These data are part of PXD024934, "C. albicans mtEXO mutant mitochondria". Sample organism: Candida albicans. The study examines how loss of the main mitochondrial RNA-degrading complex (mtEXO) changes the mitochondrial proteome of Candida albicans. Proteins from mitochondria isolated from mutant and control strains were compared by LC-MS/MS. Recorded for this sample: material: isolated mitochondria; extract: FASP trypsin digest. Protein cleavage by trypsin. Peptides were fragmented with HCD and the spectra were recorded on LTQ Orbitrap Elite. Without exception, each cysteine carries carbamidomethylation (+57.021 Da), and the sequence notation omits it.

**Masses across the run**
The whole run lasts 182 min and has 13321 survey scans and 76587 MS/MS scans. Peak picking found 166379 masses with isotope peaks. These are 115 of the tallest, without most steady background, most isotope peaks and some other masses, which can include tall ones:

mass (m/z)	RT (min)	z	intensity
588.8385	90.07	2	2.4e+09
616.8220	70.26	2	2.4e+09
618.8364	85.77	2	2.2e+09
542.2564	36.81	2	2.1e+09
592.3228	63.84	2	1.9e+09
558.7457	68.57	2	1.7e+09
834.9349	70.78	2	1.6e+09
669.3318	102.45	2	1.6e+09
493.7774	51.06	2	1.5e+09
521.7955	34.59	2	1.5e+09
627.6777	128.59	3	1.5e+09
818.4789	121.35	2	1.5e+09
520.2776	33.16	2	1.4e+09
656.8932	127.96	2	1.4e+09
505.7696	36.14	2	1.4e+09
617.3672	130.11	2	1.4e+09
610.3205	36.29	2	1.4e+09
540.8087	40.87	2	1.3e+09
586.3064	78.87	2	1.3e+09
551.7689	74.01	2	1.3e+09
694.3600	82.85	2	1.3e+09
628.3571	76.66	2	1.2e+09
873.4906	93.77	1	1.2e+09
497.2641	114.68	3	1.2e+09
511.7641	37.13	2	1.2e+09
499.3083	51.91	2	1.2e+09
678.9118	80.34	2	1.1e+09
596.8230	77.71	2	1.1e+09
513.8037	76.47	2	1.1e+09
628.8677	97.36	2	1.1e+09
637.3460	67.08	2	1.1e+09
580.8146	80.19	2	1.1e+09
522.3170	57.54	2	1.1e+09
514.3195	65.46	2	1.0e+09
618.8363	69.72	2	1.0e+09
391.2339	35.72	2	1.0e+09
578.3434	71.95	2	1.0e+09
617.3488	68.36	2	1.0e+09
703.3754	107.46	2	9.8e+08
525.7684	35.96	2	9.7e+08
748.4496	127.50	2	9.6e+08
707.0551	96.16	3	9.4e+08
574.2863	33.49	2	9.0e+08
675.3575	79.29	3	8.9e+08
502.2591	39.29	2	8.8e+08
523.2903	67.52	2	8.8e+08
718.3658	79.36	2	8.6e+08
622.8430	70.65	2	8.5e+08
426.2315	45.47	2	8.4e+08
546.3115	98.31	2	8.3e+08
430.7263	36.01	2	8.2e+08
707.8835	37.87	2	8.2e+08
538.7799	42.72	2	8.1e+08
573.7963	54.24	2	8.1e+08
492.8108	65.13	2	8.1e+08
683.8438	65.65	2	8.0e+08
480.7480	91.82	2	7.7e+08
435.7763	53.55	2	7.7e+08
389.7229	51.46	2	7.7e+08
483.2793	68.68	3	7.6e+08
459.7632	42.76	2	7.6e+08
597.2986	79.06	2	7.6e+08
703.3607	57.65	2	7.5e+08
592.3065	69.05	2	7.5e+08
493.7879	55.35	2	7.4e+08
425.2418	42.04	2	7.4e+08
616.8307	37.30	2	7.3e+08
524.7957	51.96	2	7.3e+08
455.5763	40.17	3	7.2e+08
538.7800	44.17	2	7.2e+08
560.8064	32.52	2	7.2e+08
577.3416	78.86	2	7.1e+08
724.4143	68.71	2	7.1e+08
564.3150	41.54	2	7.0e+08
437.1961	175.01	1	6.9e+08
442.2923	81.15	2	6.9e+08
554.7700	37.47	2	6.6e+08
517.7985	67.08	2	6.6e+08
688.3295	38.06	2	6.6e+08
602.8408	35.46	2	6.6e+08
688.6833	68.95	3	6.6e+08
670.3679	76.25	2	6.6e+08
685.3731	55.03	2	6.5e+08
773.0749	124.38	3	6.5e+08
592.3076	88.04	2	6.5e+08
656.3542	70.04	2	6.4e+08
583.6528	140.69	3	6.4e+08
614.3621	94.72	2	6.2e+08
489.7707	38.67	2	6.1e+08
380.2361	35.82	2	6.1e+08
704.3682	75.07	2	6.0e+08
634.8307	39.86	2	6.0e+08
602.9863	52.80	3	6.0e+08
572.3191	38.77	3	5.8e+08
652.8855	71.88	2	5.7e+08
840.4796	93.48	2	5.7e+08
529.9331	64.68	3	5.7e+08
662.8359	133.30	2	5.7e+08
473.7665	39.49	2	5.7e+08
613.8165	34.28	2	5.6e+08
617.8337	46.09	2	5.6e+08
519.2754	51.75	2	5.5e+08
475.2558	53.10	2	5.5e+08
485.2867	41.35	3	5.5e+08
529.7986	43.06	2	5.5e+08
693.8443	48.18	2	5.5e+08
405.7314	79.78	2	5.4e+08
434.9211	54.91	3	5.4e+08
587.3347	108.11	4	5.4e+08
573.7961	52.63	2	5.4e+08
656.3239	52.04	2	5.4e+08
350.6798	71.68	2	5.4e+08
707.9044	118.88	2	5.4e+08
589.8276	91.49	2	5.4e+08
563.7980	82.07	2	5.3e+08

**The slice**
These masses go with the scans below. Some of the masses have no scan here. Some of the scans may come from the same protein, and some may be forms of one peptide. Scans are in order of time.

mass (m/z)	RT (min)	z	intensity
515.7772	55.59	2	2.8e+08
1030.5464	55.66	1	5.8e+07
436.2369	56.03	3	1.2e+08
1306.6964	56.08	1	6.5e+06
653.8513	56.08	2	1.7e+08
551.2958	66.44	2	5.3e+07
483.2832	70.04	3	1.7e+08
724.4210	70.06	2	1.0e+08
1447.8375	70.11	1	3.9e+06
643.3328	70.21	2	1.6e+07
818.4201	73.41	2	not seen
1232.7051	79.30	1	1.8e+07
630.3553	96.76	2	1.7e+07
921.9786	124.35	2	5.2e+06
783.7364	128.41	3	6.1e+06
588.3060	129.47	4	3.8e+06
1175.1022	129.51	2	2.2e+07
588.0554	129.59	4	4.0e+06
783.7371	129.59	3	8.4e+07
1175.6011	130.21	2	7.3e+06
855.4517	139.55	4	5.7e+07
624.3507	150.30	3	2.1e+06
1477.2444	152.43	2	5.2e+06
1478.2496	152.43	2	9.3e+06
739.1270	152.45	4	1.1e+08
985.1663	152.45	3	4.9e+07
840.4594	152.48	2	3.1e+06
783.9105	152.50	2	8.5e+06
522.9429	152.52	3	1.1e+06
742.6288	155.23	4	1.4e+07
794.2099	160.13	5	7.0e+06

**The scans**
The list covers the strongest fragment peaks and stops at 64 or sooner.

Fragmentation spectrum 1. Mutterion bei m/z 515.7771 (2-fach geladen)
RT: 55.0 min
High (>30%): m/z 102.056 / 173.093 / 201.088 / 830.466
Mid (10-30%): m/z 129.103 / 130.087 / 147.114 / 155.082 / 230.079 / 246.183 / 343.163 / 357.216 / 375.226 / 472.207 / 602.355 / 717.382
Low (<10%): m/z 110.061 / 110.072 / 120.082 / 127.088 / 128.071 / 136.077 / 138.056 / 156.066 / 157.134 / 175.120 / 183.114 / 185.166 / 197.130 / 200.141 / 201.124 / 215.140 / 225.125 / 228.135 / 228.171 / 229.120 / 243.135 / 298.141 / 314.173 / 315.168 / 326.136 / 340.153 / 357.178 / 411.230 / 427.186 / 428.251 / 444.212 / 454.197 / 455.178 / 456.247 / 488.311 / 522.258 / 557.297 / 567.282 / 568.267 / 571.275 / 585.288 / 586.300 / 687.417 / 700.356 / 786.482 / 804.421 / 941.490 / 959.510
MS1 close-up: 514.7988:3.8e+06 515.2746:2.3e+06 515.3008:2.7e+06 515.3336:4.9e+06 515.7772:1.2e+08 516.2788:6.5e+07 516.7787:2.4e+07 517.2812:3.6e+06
Top candidate: AELDNIEVK
Posterior probability: 0.99
Other contenders: nothing close
Source protein: Cytochrome b-c1 complex subunit 7, mitochondrial (QCR7, Q5ABS1)
Explained peaks:
ion	m/z
E immonium	102.056
y1-H2O	129.103
y1-NH3	130.087
y1	147.114
a2	173.093
internal-NI-CO	200.141
b2	201.088
internal-LD-CO	201.124
internal-EL-CO	215.140
internal-EL-H2O	225.125
internal-NI	228.135
y2-H2O	228.171
internal-LD	229.120
internal-DN	230.079
internal-EL	243.135
y2	246.183
b3	314.173
internal-LDN	343.163
internal-NIE	357.178
y3-H2O	357.216
y3	375.226
internal-LDNI	456.247
internal-ELDN	472.207
y4	488.311
y5	602.355
y6-NH3	700.356
y6	717.382
y7	830.466
y8	959.510

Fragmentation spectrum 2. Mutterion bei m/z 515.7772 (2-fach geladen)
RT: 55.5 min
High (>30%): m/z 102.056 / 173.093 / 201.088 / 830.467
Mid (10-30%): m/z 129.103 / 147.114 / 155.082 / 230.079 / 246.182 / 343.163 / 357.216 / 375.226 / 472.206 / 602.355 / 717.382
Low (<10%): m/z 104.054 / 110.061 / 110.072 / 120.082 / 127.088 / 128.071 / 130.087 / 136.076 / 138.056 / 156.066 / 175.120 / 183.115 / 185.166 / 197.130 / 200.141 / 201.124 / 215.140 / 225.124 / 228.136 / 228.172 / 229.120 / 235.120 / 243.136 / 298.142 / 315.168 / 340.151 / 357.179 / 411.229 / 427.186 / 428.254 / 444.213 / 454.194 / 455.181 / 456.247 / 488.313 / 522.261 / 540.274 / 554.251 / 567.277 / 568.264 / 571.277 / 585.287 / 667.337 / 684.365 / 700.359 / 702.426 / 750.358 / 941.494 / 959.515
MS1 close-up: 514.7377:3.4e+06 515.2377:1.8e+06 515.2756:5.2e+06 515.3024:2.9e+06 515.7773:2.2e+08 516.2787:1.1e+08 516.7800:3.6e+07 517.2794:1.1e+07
The same precursor as scan 1. Shared peaks include that scan's y1, y2, y3, y4, y5, y6, y7 and y8.
Top candidate: AELDNIEVK
Posterior probability: 0.99
Other contenders: nothing close
Source protein: Cytochrome b-c1 complex subunit 7, mitochondrial (QCR7, Q5ABS1)
Explained peaks:
ion	m/z
E immonium	102.056
y1-H2O	129.103
y1-NH3	130.087
y1	147.114
a2	173.093
internal-NI-CO	200.141
b2	201.088
internal-LD-CO	201.124
internal-EL-CO	215.140
internal-EL-H2O	225.124
internal-NI	228.136
y2-H2O	228.172
internal-LD	229.120
internal-DN	230.079
internal-EL	243.136
y2	246.182
internal-LDN	343.163
internal-NIE	357.179
y3-H2O	357.216
y3	375.226
internal-LDNI	456.247
internal-ELDN	472.206
y4	488.313
y5	602.355
y6-NH3	700.359
y6	717.382
y7	830.467
y8-H2O	941.494
y8	959.515

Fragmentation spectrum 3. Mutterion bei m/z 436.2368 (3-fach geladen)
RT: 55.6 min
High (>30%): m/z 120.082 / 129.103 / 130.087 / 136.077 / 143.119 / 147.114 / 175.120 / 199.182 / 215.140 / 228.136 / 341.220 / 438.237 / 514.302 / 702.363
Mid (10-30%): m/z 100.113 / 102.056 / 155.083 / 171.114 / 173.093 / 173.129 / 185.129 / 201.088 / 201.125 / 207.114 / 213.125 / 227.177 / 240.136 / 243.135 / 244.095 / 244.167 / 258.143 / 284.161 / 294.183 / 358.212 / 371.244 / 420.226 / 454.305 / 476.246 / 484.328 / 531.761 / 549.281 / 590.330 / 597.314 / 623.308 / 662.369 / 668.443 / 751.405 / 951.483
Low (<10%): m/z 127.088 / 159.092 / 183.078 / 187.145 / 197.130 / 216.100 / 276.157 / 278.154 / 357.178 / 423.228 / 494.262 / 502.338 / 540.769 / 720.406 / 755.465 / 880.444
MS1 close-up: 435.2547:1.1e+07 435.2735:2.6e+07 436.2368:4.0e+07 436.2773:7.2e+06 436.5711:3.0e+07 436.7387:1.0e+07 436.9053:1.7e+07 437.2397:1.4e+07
Top candidate: ILEAEKEAFEK
Posterior probability: 0.99
Other contenders: nothing close
Source protein: Cytochrome b-c1 complex subunit 7, mitochondrial (QCR7, Q5ABS1)
Explained peaks:
ion	m/z
E immonium	102.056
F immonium	120.082
y1-H2O	129.103
y1-NH3	130.087
y1	147.114
a2	199.182
b2	227.177
y2-H2O	258.143
y2	276.157
y3	423.228
y8++	476.246
y4	494.262
y9-H2O++	531.761
y9++	540.769
y10++	597.314
y5	623.308
y6	751.405
y7	880.444
y8	951.483

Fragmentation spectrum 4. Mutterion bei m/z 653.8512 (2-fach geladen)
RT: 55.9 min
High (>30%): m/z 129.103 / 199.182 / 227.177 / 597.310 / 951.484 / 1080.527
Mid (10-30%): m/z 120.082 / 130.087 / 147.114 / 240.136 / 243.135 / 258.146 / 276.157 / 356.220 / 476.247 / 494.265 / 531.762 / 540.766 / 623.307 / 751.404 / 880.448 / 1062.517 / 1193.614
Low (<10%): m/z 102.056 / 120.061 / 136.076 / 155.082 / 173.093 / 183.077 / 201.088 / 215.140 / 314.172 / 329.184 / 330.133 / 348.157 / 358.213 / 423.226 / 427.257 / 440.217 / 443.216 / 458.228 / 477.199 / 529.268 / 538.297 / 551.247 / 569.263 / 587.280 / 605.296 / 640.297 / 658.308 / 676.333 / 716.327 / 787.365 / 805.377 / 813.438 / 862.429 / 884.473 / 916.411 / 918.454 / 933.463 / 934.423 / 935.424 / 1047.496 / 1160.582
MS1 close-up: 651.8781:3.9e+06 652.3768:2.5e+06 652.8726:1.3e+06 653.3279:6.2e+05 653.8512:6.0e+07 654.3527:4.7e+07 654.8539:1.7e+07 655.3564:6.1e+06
Same neutral mass as scan 3, in a different charge state and at about the same time. The peaks in common include that scan's y4, y5, y6, y7, y8, y8++, y9++ and y10++.
Top candidate: ILEAEKEAFEK
Posterior probability: 0.99
Other contenders: nothing close
Source protein: Cytochrome b-c1 complex subunit 7, mitochondrial (QCR7, Q5ABS1)
Explained peaks:
ion	m/z
E immonium	102.056
F immonium	120.082
y1-H2O	129.103
y1-NH3	130.087
y1	147.114
internal-EA-CO	173.093
internal-EA-H2O	183.077
a2	199.182
internal-EA	201.088
internal-LE-CO	215.140
b2	227.177
internal-LE	243.135
y2-H2O	258.146
y2	276.157
internal-LEA	314.172
internal-AEK	329.184
internal-EAE	330.133
internal-EAF	348.157
b3	356.220
y3	423.226
b4	427.257
internal-LEAE	443.216
internal-EAEK	458.228
y8++	476.247
internal-EAFE	477.199
y4	494.265
y9-H2O++	531.762
b5-H2O	538.297
y9++	540.766
y10++	597.310
y5-H2O	605.296
y5	623.307
y6	751.404
b7	813.438
y7-H2O	862.429
y7	880.448
b8	884.473
y8	951.484
y9-H2O	1062.517
y9	1080.527
b10	1160.582
y10	1193.614

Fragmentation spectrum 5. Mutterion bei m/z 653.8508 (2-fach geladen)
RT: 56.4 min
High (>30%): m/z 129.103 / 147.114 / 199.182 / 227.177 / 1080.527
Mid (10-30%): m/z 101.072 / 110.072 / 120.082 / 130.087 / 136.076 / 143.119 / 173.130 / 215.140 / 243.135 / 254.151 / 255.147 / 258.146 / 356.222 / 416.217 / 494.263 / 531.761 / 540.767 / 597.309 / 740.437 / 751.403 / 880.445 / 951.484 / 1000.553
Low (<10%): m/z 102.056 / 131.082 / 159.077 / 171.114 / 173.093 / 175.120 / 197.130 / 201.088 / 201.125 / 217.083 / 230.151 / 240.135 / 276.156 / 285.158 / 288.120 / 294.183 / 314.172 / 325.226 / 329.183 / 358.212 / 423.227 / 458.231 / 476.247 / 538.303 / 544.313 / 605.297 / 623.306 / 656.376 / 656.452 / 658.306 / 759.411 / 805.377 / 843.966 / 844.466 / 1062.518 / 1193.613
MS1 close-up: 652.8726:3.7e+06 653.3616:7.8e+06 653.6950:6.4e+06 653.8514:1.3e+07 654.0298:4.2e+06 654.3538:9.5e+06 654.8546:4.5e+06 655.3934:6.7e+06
Same precursor as scan 4. Shared peaks include that scan's y6, y7, y8, y8++, y9, y9++, y10 and y10++.
Top candidate: ILEAEKEAFEK
Posterior probability: 0.99
Other contenders: nothing close
Source protein: Cytochrome b-c1 complex subunit 7, mitochondrial (QCR7, Q5ABS1)
Explained peaks:
ion	m/z
E immonium	102.056
F immonium	120.082
y1-H2O	129.103
y1-NH3	130.087
y1	147.114
internal-EA-CO	173.093
a2	199.182
internal-EA	201.088
internal-LE-CO	215.140
b2	227.177
internal-LE	243.135
y2-H2O	258.146
y2	276.156
internal-LEA	314.172
internal-AEK	329.183
b3	356.222
y3	423.227
internal-EAEK	458.231
y8++	476.247
y4	494.263
y9-H2O++	531.761
y9++	540.767
y10++	597.309
y5-H2O	605.297
y5	623.306
y6	751.403
y7	880.445
y8	951.484
y9-H2O	1062.518
y9	1080.527
y10	1193.613

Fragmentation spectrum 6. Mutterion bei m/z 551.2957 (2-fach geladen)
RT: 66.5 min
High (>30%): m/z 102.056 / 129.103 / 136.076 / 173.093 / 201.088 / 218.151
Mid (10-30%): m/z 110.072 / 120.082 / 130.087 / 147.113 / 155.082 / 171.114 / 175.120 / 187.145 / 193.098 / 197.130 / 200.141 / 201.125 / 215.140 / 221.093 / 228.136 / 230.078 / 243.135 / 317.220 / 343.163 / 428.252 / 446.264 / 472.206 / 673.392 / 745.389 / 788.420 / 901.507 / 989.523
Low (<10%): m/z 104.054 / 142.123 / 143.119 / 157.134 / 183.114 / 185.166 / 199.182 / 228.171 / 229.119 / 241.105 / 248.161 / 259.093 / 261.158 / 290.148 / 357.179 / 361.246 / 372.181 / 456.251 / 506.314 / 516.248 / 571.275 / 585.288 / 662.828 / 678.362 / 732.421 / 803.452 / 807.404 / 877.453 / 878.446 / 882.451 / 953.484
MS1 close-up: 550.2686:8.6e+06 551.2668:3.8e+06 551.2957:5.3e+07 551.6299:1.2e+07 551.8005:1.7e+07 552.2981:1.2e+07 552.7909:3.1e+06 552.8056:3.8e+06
Against scan 2, the neutral mass is about 71.04 Da heavier. The peaks in common include that scan's b2. Moved by the same mass: that scan's y1 to 218.151 (y2 here), y2 to 317.220 (y3 here), y3 to 446.264 (y4 here), y5 to 673.392 (y6 here), y6 to 788.420 (y7 here).
Top candidate: AELDNIEVKA
Posterior probability: 0.99
Other contenders: nothing close
Source protein: Cytochrome b-c1 complex subunit 7, mitochondrial (QCR7, Q5ABS1)
Explained peaks:
ion	m/z
E immonium	102.056
a2	173.093
y2-H2O	200.141
b2	201.088
y2-NH3	201.125
y2	218.151
y3	317.220
internal-LDN	343.163
internal-NIE	357.179
y4-H2O	428.252
y4	446.264
internal-LDNI	456.251
internal-ELDN	472.206
y6	673.392
y7	788.420
y8	901.507
Looks chimeric with: IGEAEELLTK/2 at m/z 551.81, with y1 147.113, b2 171.114, y2 248.161, y3 361.246, y6 732.421, y7 803.452, y9 989.523

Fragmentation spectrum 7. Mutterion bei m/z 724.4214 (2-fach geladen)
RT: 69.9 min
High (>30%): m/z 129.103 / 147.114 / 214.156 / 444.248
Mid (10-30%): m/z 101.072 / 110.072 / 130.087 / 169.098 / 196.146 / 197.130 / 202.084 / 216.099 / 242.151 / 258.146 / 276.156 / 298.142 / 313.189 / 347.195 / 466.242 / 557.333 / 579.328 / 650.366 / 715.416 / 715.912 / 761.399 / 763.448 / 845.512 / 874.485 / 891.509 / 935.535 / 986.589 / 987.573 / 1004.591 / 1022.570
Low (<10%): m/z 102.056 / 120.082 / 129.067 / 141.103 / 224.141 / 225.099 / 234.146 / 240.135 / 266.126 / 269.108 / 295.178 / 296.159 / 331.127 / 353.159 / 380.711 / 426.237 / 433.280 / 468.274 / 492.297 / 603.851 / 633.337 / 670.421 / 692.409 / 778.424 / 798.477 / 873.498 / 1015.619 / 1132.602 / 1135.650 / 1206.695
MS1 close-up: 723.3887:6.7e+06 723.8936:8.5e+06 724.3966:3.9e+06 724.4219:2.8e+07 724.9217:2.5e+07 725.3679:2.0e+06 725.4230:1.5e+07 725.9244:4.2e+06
Top candidate: QLALSHQLLPAEK
Posterior probability: 0.99
Other contenders: nothing close
Source protein: Cytochrome b-c1 complex subunit 7, mitochondrial (QCR7, Q5ABS1)
Explained peaks:
ion	m/z
a1	101.072
E immonium	102.056
H immonium	110.072
y1-H2O	129.103
y1-NH3	130.087
internal-PA-CO	141.103
y1	147.114
internal-PA	169.098
a2	214.156
b2-H2O	224.141
internal-SH	225.099
b2	242.151
y2-H2O	258.146
internal-HQ	266.126
y2	276.156
b3-H2O	295.178
b3-NH3	296.159
internal-PAE	298.142
b3	313.189
y3	347.195
internal-SHQ	353.159
b7-H2O++	380.711
y4-H2O	426.237
y4	444.248
internal-LSHQ	466.242
y8++	468.274
internal-HQLL	492.297
y5	557.333
y11++	603.851
b6-NH3	633.337
b6	650.366
y6	670.421
precursor-H2O++	715.416
precursor-NH3++	715.912
b7-NH3	761.399
b7	778.424
y7	798.477
b8-H2O	873.498
b8-NH3	874.485
b8	891.509
y8	935.535
b9-H2O	986.589
b9-NH3	987.573
b9	1004.591
y9	1022.570
y10	1135.650
y11	1206.695

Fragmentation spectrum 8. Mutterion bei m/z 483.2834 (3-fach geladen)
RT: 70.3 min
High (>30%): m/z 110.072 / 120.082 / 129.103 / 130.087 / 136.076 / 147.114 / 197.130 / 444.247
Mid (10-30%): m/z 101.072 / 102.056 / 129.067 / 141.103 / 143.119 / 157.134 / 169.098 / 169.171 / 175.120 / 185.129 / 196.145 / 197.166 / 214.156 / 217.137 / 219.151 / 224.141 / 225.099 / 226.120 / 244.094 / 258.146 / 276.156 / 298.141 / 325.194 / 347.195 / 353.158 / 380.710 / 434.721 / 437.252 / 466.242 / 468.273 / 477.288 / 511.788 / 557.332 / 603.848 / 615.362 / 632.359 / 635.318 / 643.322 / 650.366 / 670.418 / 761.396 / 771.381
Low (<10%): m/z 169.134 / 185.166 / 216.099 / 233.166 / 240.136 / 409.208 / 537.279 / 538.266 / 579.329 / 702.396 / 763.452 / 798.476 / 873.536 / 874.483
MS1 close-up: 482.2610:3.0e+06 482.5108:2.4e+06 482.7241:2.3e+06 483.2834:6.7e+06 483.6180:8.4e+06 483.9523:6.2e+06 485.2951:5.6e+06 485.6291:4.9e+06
Same neutral mass as scan 7, in a different charge state and at about the same time. The peaks in common include that scan's y2, y3, y4, y5, y6, y7, y8++ and y11++.
Top candidate: QLALSHQLLPAEK
Posterior probability: 0.99
Other contenders: nothing close
Source protein: Cytochrome b-c1 complex subunit 7, mitochondrial (QCR7, Q5ABS1)
Explained peaks:
ion	m/z
a1	101.072
E immonium	102.056
H immonium	110.072
y1-H2O	129.103
y1-NH3	130.087
y1	147.114
a2	214.156
b2-H2O	224.141
y2-H2O	258.146
y2	276.156
internal-PAE	298.141
y3	347.195
internal-SHQ	353.158
b7-H2O++	380.710
b8-H2O++	437.252
y4	444.247
internal-LSHQ	466.242
y8++	468.273
y9++	511.788
y5	557.332
y11++	603.848
b6-H2O	632.359
b6	650.366
y6	670.418
b7-NH3	761.396
y7	798.476
b8-NH3	874.483

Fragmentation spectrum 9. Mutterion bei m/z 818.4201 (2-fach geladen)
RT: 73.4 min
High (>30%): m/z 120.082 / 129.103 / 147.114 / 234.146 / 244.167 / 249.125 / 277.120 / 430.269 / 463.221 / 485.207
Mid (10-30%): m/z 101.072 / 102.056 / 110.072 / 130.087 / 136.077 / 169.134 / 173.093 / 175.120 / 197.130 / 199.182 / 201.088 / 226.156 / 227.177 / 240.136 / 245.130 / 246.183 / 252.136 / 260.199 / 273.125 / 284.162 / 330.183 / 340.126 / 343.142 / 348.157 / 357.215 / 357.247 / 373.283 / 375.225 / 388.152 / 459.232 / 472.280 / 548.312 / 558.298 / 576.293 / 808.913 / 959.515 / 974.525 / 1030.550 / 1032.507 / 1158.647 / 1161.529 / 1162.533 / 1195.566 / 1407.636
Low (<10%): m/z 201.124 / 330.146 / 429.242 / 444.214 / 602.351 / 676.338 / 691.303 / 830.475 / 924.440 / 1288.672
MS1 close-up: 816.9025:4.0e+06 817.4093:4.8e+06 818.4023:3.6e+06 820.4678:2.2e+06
Top candidate: EAFEKAELDNIEVK picked at isotope +1
Posterior probability: 0.99
Other contenders: nothing close
Source protein: Cytochrome b-c1 complex subunit 7, mitochondrial (QCR7, Q5ABS1)
Explained peaks:
ion	m/z
a1	102.056
F immonium	120.082
y1-H2O	129.103
y1-NH3	130.087
y1	147.114
a2	173.093
b2	201.088
y2	246.183
b3-H2O	330.146
b3	348.157
y3-H2O	357.215
y3	375.225
y5	602.351
b6	676.338
precursor-H2O++	808.913
y7	830.475
y8	959.515
y9	1030.550
y10	1158.647

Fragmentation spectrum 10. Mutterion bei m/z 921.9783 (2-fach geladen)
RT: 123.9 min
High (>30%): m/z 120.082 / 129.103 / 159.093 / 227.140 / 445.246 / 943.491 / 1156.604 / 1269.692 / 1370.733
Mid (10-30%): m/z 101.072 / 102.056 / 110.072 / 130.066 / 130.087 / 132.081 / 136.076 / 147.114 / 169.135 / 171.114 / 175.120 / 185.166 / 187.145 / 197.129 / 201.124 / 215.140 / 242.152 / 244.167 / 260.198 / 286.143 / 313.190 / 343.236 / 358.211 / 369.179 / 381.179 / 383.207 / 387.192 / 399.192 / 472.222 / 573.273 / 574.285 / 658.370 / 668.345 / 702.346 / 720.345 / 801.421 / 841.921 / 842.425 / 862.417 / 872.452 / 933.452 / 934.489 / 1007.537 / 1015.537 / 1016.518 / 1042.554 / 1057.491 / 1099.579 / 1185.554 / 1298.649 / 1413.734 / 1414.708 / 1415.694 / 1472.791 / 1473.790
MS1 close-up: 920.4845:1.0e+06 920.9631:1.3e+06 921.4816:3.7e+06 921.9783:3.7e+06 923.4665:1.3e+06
Top candidate: no peptide assigned
Seems to contain ions of: GDLWTLGGVAAVQESGGPK/2 at m/z 921.48, with y1 147.114, y2 244.167, y4 358.211, b4 472.222, y6 574.285, y7 702.346, y9 872.452, y10 943.491, y11 1042.554, y12 1099.579, y15 1370.733

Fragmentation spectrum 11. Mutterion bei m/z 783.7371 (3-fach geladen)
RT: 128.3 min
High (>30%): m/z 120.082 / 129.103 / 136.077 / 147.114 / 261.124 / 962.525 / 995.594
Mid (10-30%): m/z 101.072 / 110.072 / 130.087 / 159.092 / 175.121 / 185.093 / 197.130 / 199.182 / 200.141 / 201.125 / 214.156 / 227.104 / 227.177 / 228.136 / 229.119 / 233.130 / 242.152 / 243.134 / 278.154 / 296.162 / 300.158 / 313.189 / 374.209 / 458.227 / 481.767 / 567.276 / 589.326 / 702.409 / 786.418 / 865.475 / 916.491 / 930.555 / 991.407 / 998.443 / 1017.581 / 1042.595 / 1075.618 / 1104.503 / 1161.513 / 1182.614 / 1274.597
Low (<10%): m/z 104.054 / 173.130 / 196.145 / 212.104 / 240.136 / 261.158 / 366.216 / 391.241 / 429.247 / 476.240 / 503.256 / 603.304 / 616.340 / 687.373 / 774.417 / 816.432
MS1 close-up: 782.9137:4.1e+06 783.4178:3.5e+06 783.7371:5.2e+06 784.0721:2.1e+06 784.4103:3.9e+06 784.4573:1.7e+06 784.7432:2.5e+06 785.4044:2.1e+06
Top candidate: AVKPEEDDNYLIPYILEAEK
Posterior probability: 0.90
Other contenders: nothing close
Source protein: Cytochrome b-c1 complex subunit 7, mitochondrial (QCR7, Q5ABS1)
Explained peaks:
ion	m/z
y1-H2O	129.103
y1-NH3	130.087
Y immonium	136.077
y1	147.114
internal-IPY	374.209
y4-H2O	458.227
y4	476.240
y8++	481.767
y5	589.326
internal-PYILE	616.340
internal-PYILEA	687.373
y6	702.409
y7	865.475
y8	962.525
b9	998.443
y9	1075.618
b10	1161.513
b11	1274.597

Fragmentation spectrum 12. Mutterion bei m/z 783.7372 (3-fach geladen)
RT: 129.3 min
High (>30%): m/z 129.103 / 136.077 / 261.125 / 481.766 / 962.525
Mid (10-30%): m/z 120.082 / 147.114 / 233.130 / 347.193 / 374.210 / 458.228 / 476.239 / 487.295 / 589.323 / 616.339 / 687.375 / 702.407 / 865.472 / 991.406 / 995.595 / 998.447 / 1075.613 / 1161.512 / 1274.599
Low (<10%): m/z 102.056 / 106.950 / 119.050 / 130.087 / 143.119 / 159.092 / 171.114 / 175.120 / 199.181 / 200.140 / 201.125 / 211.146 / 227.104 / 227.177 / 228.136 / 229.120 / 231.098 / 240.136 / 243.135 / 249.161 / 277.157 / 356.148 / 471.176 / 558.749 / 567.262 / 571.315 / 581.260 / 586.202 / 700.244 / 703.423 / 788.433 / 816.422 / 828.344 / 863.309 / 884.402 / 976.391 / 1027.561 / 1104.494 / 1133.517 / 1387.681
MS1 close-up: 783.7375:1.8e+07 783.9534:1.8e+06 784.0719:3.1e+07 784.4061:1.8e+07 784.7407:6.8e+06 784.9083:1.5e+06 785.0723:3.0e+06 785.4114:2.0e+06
Same precursor as scan 11. The peaks in common include that scan's y1, y4, y5, y6, y7, y8, y8++ and y9.
Top candidate: AVKPEEDDNYLIPYILEAEK
Posterior probability: 0.99
Other contenders: nothing close
Source protein: Cytochrome b-c1 complex subunit 7, mitochondrial (QCR7, Q5ABS1)
Explained peaks:
ion	m/z
E immonium	102.056
y1-H2O	129.103
y1-NH3	130.087
Y immonium	136.077
a2	143.119
y1	147.114
b2	171.114
internal-LI-CO	199.181
internal-IP	211.146
internal-PE	227.104
internal-LI	227.177
internal-PY-CO	233.130
internal-LE	243.135
internal-YL-CO	249.161
internal-PY	261.125
internal-YL	277.157
y3	347.193
internal-PEE	356.148
internal-IPY	374.210
y4-H2O	458.228
internal-PEED	471.176
y4	476.239
y8++	481.766
internal-YLIP	487.295
y5-H2O	571.315
b10++	581.260
internal-PEEDD	586.202
y5	589.323
internal-PYILE	616.339
internal-PYILEA	687.375
internal-PEEDDN	700.244
y6	702.407
y7	865.472
b8	884.402
y8	962.525
b9	998.447
y9	1075.613
a10	1133.517
b10	1161.512
b11	1274.599
b12	1387.681

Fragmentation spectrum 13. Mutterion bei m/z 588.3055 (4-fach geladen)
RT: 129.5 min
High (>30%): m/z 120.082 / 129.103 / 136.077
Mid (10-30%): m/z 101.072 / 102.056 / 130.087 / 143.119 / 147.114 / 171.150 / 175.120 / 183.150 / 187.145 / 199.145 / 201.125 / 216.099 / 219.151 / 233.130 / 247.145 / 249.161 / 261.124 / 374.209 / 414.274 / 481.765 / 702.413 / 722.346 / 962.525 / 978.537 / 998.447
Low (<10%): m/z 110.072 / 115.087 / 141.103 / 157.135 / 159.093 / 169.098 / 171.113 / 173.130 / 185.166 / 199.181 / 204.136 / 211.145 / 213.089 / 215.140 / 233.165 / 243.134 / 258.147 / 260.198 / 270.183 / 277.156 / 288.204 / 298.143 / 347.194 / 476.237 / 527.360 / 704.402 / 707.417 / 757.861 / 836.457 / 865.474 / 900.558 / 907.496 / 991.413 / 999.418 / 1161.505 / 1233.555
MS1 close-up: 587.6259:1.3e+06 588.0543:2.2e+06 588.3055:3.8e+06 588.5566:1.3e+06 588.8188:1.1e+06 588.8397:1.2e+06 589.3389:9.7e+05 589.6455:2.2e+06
Top candidate: AVKPEEDDNYLIPYILEAEK picked at isotope +1
Posterior probability: 0.90
Other contenders: nothing close
Source protein: Cytochrome b-c1 complex subunit 7, mitochondrial (QCR7, Q5ABS1)
Explained peaks:
ion	m/z
E immonium	102.056
y1-H2O	129.103
y1-NH3	130.087
Y immonium	136.077
b3-H2O++	141.103
a2	143.119
y1	147.114
b2	171.113
y2-H2O	258.147
y3	347.194
internal-IPY	374.209
y4	476.237
y8++	481.765
y6	702.413
y7	865.474
y8	962.525
b9	998.447
b10	1161.505

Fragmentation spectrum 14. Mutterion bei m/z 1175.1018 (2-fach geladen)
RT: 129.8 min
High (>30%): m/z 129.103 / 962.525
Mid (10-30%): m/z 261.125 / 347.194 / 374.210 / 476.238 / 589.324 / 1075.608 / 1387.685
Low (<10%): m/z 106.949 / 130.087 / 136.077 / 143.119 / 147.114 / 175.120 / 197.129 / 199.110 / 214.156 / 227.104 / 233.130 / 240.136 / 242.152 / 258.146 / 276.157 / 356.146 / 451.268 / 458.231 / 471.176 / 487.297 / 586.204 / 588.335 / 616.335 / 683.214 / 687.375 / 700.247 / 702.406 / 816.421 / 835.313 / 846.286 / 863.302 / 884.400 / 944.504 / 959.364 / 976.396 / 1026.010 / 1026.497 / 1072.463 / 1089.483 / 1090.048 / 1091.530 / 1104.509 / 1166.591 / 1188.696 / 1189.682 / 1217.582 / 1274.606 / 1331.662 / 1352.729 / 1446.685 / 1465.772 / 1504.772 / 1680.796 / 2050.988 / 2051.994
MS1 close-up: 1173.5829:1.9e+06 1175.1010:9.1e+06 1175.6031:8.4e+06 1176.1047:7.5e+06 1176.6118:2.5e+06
Same neutral mass as scan 11, in a different charge state. The peaks in common include that scan's b11, y1, y4, y5, y6, y8 and y9.
Top candidate: AVKPEEDDNYLIPYILEAEK
Posterior probability: 0.99
Other contenders: nothing close
Source protein: Cytochrome b-c1 complex subunit 7, mitochondrial (QCR7, Q5ABS1)
Explained peaks:
ion	m/z
y1-H2O	129.103
y1-NH3	130.087
Y immonium	136.077
a2	143.119
y1	147.114
internal-PE-CO	199.110
internal-PE	227.104
internal-PY-CO	233.130
y2-H2O	258.146
internal-PY	261.125
y2	276.157
y3	347.194
internal-PEE	356.146
internal-IPY	374.210
y4-H2O	458.231
internal-PEED	471.176
y4	476.238
internal-YLIP	487.297
internal-PEEDD	586.204
y5	589.324
internal-PYILE	616.335
internal-PYILEA	687.375
internal-PEEDDN	700.247
y6	702.406
b8	884.400
y8-H2O	944.504
y8	962.525
y17++	1026.010
y9	1075.608
y18++	1090.048
precursor-NH3++	1166.591
y10	1188.696
b11	1274.606
b12	1387.685
y17	2050.988
y17 13C	2051.994

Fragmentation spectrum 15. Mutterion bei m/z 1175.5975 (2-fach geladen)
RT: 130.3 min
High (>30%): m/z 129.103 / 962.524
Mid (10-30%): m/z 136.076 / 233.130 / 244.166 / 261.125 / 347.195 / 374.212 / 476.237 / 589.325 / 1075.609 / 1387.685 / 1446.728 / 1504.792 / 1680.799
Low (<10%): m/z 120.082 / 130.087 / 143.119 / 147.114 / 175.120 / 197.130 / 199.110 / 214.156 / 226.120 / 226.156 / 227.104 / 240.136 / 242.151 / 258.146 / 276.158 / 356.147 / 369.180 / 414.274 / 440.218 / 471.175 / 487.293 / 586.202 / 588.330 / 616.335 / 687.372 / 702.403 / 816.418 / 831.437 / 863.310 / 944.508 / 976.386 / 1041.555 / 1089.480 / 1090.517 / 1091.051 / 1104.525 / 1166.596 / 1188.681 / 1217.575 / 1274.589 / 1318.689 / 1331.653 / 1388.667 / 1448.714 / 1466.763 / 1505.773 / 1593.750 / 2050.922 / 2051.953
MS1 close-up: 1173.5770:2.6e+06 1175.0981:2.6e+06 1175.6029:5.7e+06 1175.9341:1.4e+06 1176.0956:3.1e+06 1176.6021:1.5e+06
Top candidate: AVKPEEDDNYLIPYILEAEK picked at isotope +1
Posterior probability: 0.70
Other contenders: AVKPEEDDN[+0.9840]YLIPYILEAEK - 0.15
Source protein: Cytochrome b-c1 complex subunit 7, mitochondrial (QCR7, Q5ABS1)
Explained peaks, taking the likeliest candidate:
ion	m/z
y1-H2O	129.103
y1-NH3	130.087
Y immonium	136.076
a2	143.119
y1	147.114
y2-H2O	258.146
y2	276.158
y3	347.195
internal-PEE	356.147
internal-IPY	374.212
internal-PEED	471.175
y4	476.237
internal-YLIP	487.293
internal-PEEDD	586.202
y5	589.325
internal-PYILE	616.335
internal-PYILEA	687.372
y6	702.403
y8-H2O	944.508
y8	962.524
y9	1075.609
precursor-NH3++	1166.596
y10	1188.681
b11	1274.589
b12	1387.685

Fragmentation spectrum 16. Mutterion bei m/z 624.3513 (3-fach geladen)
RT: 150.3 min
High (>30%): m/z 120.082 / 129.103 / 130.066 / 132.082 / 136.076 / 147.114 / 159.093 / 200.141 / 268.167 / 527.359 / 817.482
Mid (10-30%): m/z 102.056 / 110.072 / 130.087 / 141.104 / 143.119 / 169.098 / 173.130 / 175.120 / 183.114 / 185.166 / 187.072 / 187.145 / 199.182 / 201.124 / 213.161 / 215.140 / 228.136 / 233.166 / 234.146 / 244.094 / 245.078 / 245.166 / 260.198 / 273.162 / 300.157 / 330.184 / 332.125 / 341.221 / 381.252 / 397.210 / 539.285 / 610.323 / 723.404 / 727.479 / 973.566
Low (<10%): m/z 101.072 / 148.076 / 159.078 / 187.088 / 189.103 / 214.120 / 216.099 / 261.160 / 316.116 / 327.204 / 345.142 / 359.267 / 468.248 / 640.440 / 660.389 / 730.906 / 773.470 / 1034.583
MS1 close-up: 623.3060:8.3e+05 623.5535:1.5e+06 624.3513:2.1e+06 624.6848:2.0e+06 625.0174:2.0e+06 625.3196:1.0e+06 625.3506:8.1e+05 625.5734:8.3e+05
Top candidate: NLLTNEVSSWSIPAVIK
Posterior probability: 0.99
Other contenders: nothing close
Source protein: Phosphatidate phosphatase (CAALFM_C301510WA, A0A1D8PJ98)
Explained peaks:
ion	m/z
E immonium	102.056
y1-H2O	129.103
y1-NH3	130.087
y1	147.114
W immonium	159.093
a2	200.141
b2	228.136
y2	260.198
internal-PAV	268.167
b3	341.221
internal-TNE	345.142
y3	359.267
internal-IPAV	381.252
y5	527.359
b5-NH3	539.285
y6	640.440
y7	727.479

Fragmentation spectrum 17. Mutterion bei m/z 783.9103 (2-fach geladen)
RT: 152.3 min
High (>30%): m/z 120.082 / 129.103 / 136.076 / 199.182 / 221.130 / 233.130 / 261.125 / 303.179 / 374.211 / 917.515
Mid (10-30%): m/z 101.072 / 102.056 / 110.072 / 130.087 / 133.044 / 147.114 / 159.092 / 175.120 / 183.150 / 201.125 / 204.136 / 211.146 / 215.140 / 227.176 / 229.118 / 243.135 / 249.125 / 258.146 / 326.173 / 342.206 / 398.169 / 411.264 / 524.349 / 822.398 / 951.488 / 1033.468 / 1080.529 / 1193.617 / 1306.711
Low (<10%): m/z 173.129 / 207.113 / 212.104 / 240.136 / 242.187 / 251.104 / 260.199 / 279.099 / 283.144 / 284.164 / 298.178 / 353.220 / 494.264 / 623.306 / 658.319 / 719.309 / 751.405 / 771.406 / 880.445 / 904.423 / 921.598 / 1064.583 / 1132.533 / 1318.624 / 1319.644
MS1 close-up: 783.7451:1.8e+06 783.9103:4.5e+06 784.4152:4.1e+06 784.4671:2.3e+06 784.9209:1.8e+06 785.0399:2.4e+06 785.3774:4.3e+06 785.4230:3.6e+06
Relative to scan 3, the neutral mass is about 260.12 Da heavier. The peaks in common include scan 3's y1, y4, y5, y6, y7 and y8.
Top candidate: PYILEAEKEAFEK
Posterior probability: 0.99
Other contenders: nothing close
Source protein: Cytochrome b-c1 complex subunit 7, mitochondrial (QCR7, Q5ABS1)
Explained peaks:
ion	m/z
E immonium	102.056
F immonium	120.082
y1-H2O	129.103
y1-NH3	130.087
Y immonium	136.076
y1	147.114
a2	233.130
y2-H2O	258.146
b2	261.125
b3	374.211
y4	494.264
y5	623.306
y6	751.405
y7	880.445
y8	951.488
y9	1080.529
y10	1193.617
y11	1306.711

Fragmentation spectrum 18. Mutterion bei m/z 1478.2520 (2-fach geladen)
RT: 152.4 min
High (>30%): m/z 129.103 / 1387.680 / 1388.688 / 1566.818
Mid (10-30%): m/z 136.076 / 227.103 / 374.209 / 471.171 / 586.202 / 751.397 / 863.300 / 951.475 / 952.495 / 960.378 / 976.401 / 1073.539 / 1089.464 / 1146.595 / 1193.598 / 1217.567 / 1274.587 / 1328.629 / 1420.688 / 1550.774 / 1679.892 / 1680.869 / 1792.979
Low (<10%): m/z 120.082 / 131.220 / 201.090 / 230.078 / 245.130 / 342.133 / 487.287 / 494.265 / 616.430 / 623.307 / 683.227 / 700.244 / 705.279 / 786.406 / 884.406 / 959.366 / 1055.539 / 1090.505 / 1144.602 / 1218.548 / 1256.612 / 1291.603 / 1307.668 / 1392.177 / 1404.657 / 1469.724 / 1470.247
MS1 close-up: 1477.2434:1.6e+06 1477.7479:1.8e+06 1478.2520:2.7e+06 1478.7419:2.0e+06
Top candidate: AVKPEEDDNYLIPYILEAEKEAFEK picked at isotope +2
Posterior probability: 0.90
Other contenders: nothing close
Source protein: Cytochrome b-c1 complex subunit 7, mitochondrial (QCR7, Q5ABS1)
Explained peaks:
ion	m/z
F immonium	120.082
y1-H2O	129.103
Y immonium	136.076
internal-IPY	374.209
internal-PEED	471.171
y4	494.265
internal-PEEDD	586.202
y5	623.307
internal-PEEDDN	700.244
y6	751.397
b8	884.406
y8	951.475
y10	1193.598
b11	1274.587
b12	1387.680
b12 13C	1388.688
y23++	1392.177
y12	1469.724
y13	1566.818
y14	1679.892
y15	1792.979

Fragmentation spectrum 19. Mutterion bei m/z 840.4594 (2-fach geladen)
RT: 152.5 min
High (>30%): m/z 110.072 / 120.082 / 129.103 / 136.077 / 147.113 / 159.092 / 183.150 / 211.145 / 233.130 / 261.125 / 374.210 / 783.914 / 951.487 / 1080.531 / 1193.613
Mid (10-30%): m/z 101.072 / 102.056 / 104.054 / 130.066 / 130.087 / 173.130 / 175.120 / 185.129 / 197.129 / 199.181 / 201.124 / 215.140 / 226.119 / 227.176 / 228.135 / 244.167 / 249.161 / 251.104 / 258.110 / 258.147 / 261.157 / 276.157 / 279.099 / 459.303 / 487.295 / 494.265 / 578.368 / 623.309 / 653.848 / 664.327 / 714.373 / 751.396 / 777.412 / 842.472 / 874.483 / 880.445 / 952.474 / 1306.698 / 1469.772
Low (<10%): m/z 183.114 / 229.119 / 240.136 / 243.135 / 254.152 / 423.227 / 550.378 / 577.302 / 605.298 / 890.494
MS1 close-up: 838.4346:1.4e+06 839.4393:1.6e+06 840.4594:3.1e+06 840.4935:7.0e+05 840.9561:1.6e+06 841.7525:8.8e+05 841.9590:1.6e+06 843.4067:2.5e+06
Against scan 17, this peptide measures about 113.10 Da heavier. The peaks in common include scan 17's y4, y5, y6, y7, y8, y9, y10 and y11.
Top candidate: IPYILEAEKEAFEK
Posterior probability: 0.90
Other contenders: nothing close
Source protein: Cytochrome b-c1 complex subunit 7, mitochondrial (QCR7, Q5ABS1)
Explained peaks:
ion	m/z
E immonium	102.056
F immonium	120.082
y1-H2O	129.103
y1-NH3	130.087
Y immonium	136.077
y1	147.113
a2	183.150
internal-IL-CO	199.181
b2	211.145
internal-LE-CO	215.140
internal-IL	227.176
internal-PY-CO	233.130
internal-LE	243.135
y2-H2O	258.147
internal-PY	261.125
y2	276.157
b3	374.210
y3	423.227
a4	459.303
b4	487.295
y4	494.265
y5-H2O	605.298
y5	623.309
y11++	653.848
y6	751.396
y13++	783.914
y7	880.445
y8	951.487
y9	1080.531
y10	1193.613
y11	1306.698
y12	1469.772

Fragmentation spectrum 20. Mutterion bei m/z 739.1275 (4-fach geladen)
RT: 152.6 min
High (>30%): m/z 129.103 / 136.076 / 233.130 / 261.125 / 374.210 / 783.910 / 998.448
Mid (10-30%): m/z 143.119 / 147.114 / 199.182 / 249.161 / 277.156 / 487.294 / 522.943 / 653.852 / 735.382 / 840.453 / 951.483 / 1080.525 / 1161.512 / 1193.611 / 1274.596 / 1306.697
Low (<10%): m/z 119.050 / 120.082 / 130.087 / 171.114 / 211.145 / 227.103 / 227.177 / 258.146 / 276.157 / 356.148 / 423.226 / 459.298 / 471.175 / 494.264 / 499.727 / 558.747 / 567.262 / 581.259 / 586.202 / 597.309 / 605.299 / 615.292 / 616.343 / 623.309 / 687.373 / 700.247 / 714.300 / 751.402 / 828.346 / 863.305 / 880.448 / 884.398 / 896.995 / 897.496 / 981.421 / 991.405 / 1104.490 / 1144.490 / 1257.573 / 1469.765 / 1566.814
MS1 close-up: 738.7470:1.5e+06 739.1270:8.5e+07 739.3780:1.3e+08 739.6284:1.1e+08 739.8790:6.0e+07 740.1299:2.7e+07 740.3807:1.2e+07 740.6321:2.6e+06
Compared with scan 12, this peptide measures about 604.29 Da heavier. The peaks in common include scan 12's b2, b8, b9, b10, b10++, b11 and y1. Shifted by that mass: that scan's y3 to 951.483 (y8 here), y4 to 1080.525 (y9 here), y5 to 1193.611 (y10 here), y6 to 1306.697 (y11 here), y7 to 1469.765 (y12 here).
Top candidate: AVKPEEDDNYLIPYILEAEKEAFEK
Posterior probability: 0.99
Other contenders: nothing close
Source protein: Cytochrome b-c1 complex subunit 7, mitochondrial (QCR7, Q5ABS1)
Explained peaks:
ion	m/z
F immonium	120.082
y1-H2O	129.103
y1-NH3	130.087
Y immonium	136.076
a2	143.119
y1	147.114
b2	171.114
internal-LI-CO	199.182
internal-IP	211.145
internal-PE	227.103
internal-LI	227.177
internal-PY-CO	233.130
internal-YL-CO	249.161
y2-H2O	258.146
internal-PY	261.125
y2	276.157
internal-YL	277.156
internal-PEE	356.148
internal-IPY	374.210
y3	423.226
internal-PEED	471.175
internal-YLIP	487.294
y4	494.264
b9++	499.727
y13+++	522.943
b10++	581.259
internal-PEEDD	586.202
y10++	597.309
y5-H2O	605.299
y5	623.309
y11++	653.852
internal-PYILEA	687.373
internal-PEEDDN	700.247
y12++	735.382
y6	751.402
y13++	783.910
y14++	840.453
y7	880.448
b8	884.398
y15++	896.995
y15++ 13C	897.496
y8	951.483
b9-NH3	981.421
b9	998.448
y9	1080.525
b10-NH3	1144.490
b10	1161.512
y10	1193.611
b11-NH3	1257.573
b11	1274.596
y11	1306.697
y12	1469.765
y13	1566.814

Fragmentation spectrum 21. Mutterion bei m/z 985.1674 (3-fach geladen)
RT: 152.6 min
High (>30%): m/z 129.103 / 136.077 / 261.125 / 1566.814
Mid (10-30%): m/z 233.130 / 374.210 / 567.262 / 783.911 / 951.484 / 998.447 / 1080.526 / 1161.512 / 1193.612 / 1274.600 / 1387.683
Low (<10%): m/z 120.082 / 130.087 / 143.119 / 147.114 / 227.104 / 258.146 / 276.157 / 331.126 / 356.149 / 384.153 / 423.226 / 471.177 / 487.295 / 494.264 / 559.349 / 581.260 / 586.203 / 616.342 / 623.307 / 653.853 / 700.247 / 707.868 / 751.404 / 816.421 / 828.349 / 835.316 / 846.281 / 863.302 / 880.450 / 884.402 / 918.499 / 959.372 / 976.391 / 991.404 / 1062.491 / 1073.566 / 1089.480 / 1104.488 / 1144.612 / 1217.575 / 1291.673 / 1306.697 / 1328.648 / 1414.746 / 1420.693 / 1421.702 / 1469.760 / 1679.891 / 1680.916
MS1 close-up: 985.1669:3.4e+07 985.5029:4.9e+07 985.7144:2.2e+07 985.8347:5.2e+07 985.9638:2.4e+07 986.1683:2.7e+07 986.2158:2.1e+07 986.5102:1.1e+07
Same neutral mass as scan 20, at another charge and at about the same time. Recurring here: scan 20's y8, y9, y10, y11, y11++, y12, y13 and y13++.
Top candidate: AVKPEEDDNYLIPYILEAEKEAFEK
Posterior probability: 0.99
Other contenders: nothing close
Source protein: Cytochrome b-c1 complex subunit 7, mitochondrial (QCR7, Q5ABS1)
Explained peaks:
ion	m/z
F immonium	120.082
y1-H2O	129.103
y1-NH3	130.087
Y immonium	136.077
a2	143.119
y1	147.114
internal-PE	227.104
internal-PY-CO	233.130
y2-H2O	258.146
internal-PY	261.125
y2	276.157
internal-PEE	356.149
internal-IPY	374.210
y3	423.226
internal-PEED	471.177
internal-YLIP	487.295
y4	494.264
b10++	581.260
internal-PEEDD	586.203
internal-PYILE	616.342
y5	623.307
y11++	653.853
internal-PEEDDN	700.247
y6	751.404
y13++	783.911
y7	880.450
b8	884.402
y8	951.484
b9	998.447
y9	1080.526
b10	1161.512
y10	1193.612
b11	1274.600
y11	1306.697
b12	1387.683
y12	1469.760
y13	1566.814
y14	1679.891

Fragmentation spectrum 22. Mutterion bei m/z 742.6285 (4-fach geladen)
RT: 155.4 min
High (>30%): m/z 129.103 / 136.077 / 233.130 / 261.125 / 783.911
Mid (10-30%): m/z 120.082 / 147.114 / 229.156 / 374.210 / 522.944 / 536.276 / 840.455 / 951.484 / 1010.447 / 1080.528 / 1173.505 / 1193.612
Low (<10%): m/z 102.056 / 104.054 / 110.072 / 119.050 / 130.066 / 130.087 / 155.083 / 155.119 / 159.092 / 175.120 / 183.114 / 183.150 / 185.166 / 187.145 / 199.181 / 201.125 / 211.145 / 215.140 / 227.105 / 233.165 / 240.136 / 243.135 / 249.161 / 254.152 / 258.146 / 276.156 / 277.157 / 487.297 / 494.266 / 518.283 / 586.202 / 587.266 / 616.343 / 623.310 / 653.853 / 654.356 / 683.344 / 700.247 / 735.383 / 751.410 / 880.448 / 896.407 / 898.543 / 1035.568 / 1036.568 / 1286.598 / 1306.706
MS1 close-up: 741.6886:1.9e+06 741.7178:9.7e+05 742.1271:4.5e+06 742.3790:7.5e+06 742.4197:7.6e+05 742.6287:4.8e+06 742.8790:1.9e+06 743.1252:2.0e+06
Top candidate: no confident match

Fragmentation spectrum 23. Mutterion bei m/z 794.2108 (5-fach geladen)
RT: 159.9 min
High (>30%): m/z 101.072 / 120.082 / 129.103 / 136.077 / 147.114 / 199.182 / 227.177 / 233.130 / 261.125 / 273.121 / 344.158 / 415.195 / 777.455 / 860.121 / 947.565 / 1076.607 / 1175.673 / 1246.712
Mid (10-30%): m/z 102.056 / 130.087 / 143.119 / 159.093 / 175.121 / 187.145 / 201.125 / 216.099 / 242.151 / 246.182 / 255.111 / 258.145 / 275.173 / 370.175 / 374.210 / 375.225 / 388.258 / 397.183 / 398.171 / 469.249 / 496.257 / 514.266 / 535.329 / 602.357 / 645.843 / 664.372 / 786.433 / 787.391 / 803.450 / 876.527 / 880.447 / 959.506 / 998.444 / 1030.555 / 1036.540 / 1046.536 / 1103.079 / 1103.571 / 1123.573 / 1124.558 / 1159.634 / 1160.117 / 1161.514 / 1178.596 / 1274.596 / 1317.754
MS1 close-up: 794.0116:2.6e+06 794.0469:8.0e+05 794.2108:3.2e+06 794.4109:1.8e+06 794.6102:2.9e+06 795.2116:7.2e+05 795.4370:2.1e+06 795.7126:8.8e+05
Top candidate: AVKPEEDDNYLIPYILEAEKEAFEKAELDNIEVK picked at isotope +2
Posterior probability: 0.90
Other contenders: nothing close
Source protein: Cytochrome b-c1 complex subunit 7, mitochondrial (QCR7, Q5ABS1)
Explained peaks:
ion	m/z
E immonium	102.056
F immonium	120.082
y1-H2O	129.103
y1-NH3	130.087
Y immonium	136.077
a2	143.119
y1	147.114
y2	246.182
internal-IPY	374.210
y3	375.225
y5	602.357
y22+++	860.121
y8	959.506
b9	998.444
y9	1030.555
y18++	1046.536
y19++	1103.079
y20++	1159.634
b10	1161.514
b11	1274.596

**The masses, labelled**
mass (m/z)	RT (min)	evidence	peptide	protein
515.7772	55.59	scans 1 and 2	AELDNIEVK	QCR7
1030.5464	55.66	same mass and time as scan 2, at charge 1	AELDNIEVK	QCR7
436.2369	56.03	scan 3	ILEAEKEAFEK	QCR7
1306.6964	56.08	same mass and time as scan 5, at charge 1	ILEAEKEAFEK	QCR7
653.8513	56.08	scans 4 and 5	ILEAEKEAFEK	QCR7
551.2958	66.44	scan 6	AELDNIEVKA	QCR7
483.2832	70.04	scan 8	QLALSHQLLPAEK	QCR7
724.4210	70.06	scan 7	QLALSHQLLPAEK	QCR7
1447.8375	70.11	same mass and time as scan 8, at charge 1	QLALSHQLLPAEK	QCR7
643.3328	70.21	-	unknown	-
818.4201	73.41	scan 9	EAFEKAELDNIEVK picked at isotope +1	QCR7
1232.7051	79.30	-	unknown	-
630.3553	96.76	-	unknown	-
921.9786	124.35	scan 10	unknown	-
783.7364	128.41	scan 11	AVKPEEDDNYLIPYILEAEK	QCR7
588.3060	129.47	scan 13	AVKPEEDDNYLIPYILEAEK picked at isotope +1	QCR7
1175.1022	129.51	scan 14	AVKPEEDDNYLIPYILEAEK	QCR7
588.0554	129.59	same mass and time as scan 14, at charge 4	AVKPEEDDNYLIPYILEAEK	QCR7
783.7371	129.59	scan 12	AVKPEEDDNYLIPYILEAEK	QCR7
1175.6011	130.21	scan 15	AVKPEEDDNYLIPYILEAEK picked at isotope +1 (uncertain)	QCR7
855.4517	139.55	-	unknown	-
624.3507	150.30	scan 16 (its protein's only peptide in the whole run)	NLLTNEVSSWSIPAVIK	Phosphatidate phosphatase (A0A1D8PJ98) (rests on one peptide)
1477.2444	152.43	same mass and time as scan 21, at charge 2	AVKPEEDDNYLIPYILEAEKEAFEK	QCR7
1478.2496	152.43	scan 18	AVKPEEDDNYLIPYILEAEKEAFEK picked at isotope +2	QCR7
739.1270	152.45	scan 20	AVKPEEDDNYLIPYILEAEKEAFEK	QCR7
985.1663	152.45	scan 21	AVKPEEDDNYLIPYILEAEKEAFEK	QCR7
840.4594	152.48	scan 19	IPYILEAEKEAFEK	QCR7
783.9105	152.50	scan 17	PYILEAEKEAFEK	QCR7
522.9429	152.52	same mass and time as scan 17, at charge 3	PYILEAEKEAFEK	QCR7
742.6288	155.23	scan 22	unknown	-
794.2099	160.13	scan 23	AVKPEEDDNYLIPYILEAEKEAFEKAELDNIEVK picked at isotope +2	QCR7

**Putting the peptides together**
- Scans 1, 2, 3, 4, 5, 6, 7, 8, 9, 11, 12, 13, 14, 15, 17, 18, 19, 20, 21 and 23: 10 peptides of Cytochrome b-c1 complex subunit 7, mitochondrial (QCR7, Q5ABS1). These scans cover residues 80-127 of its 127 residues.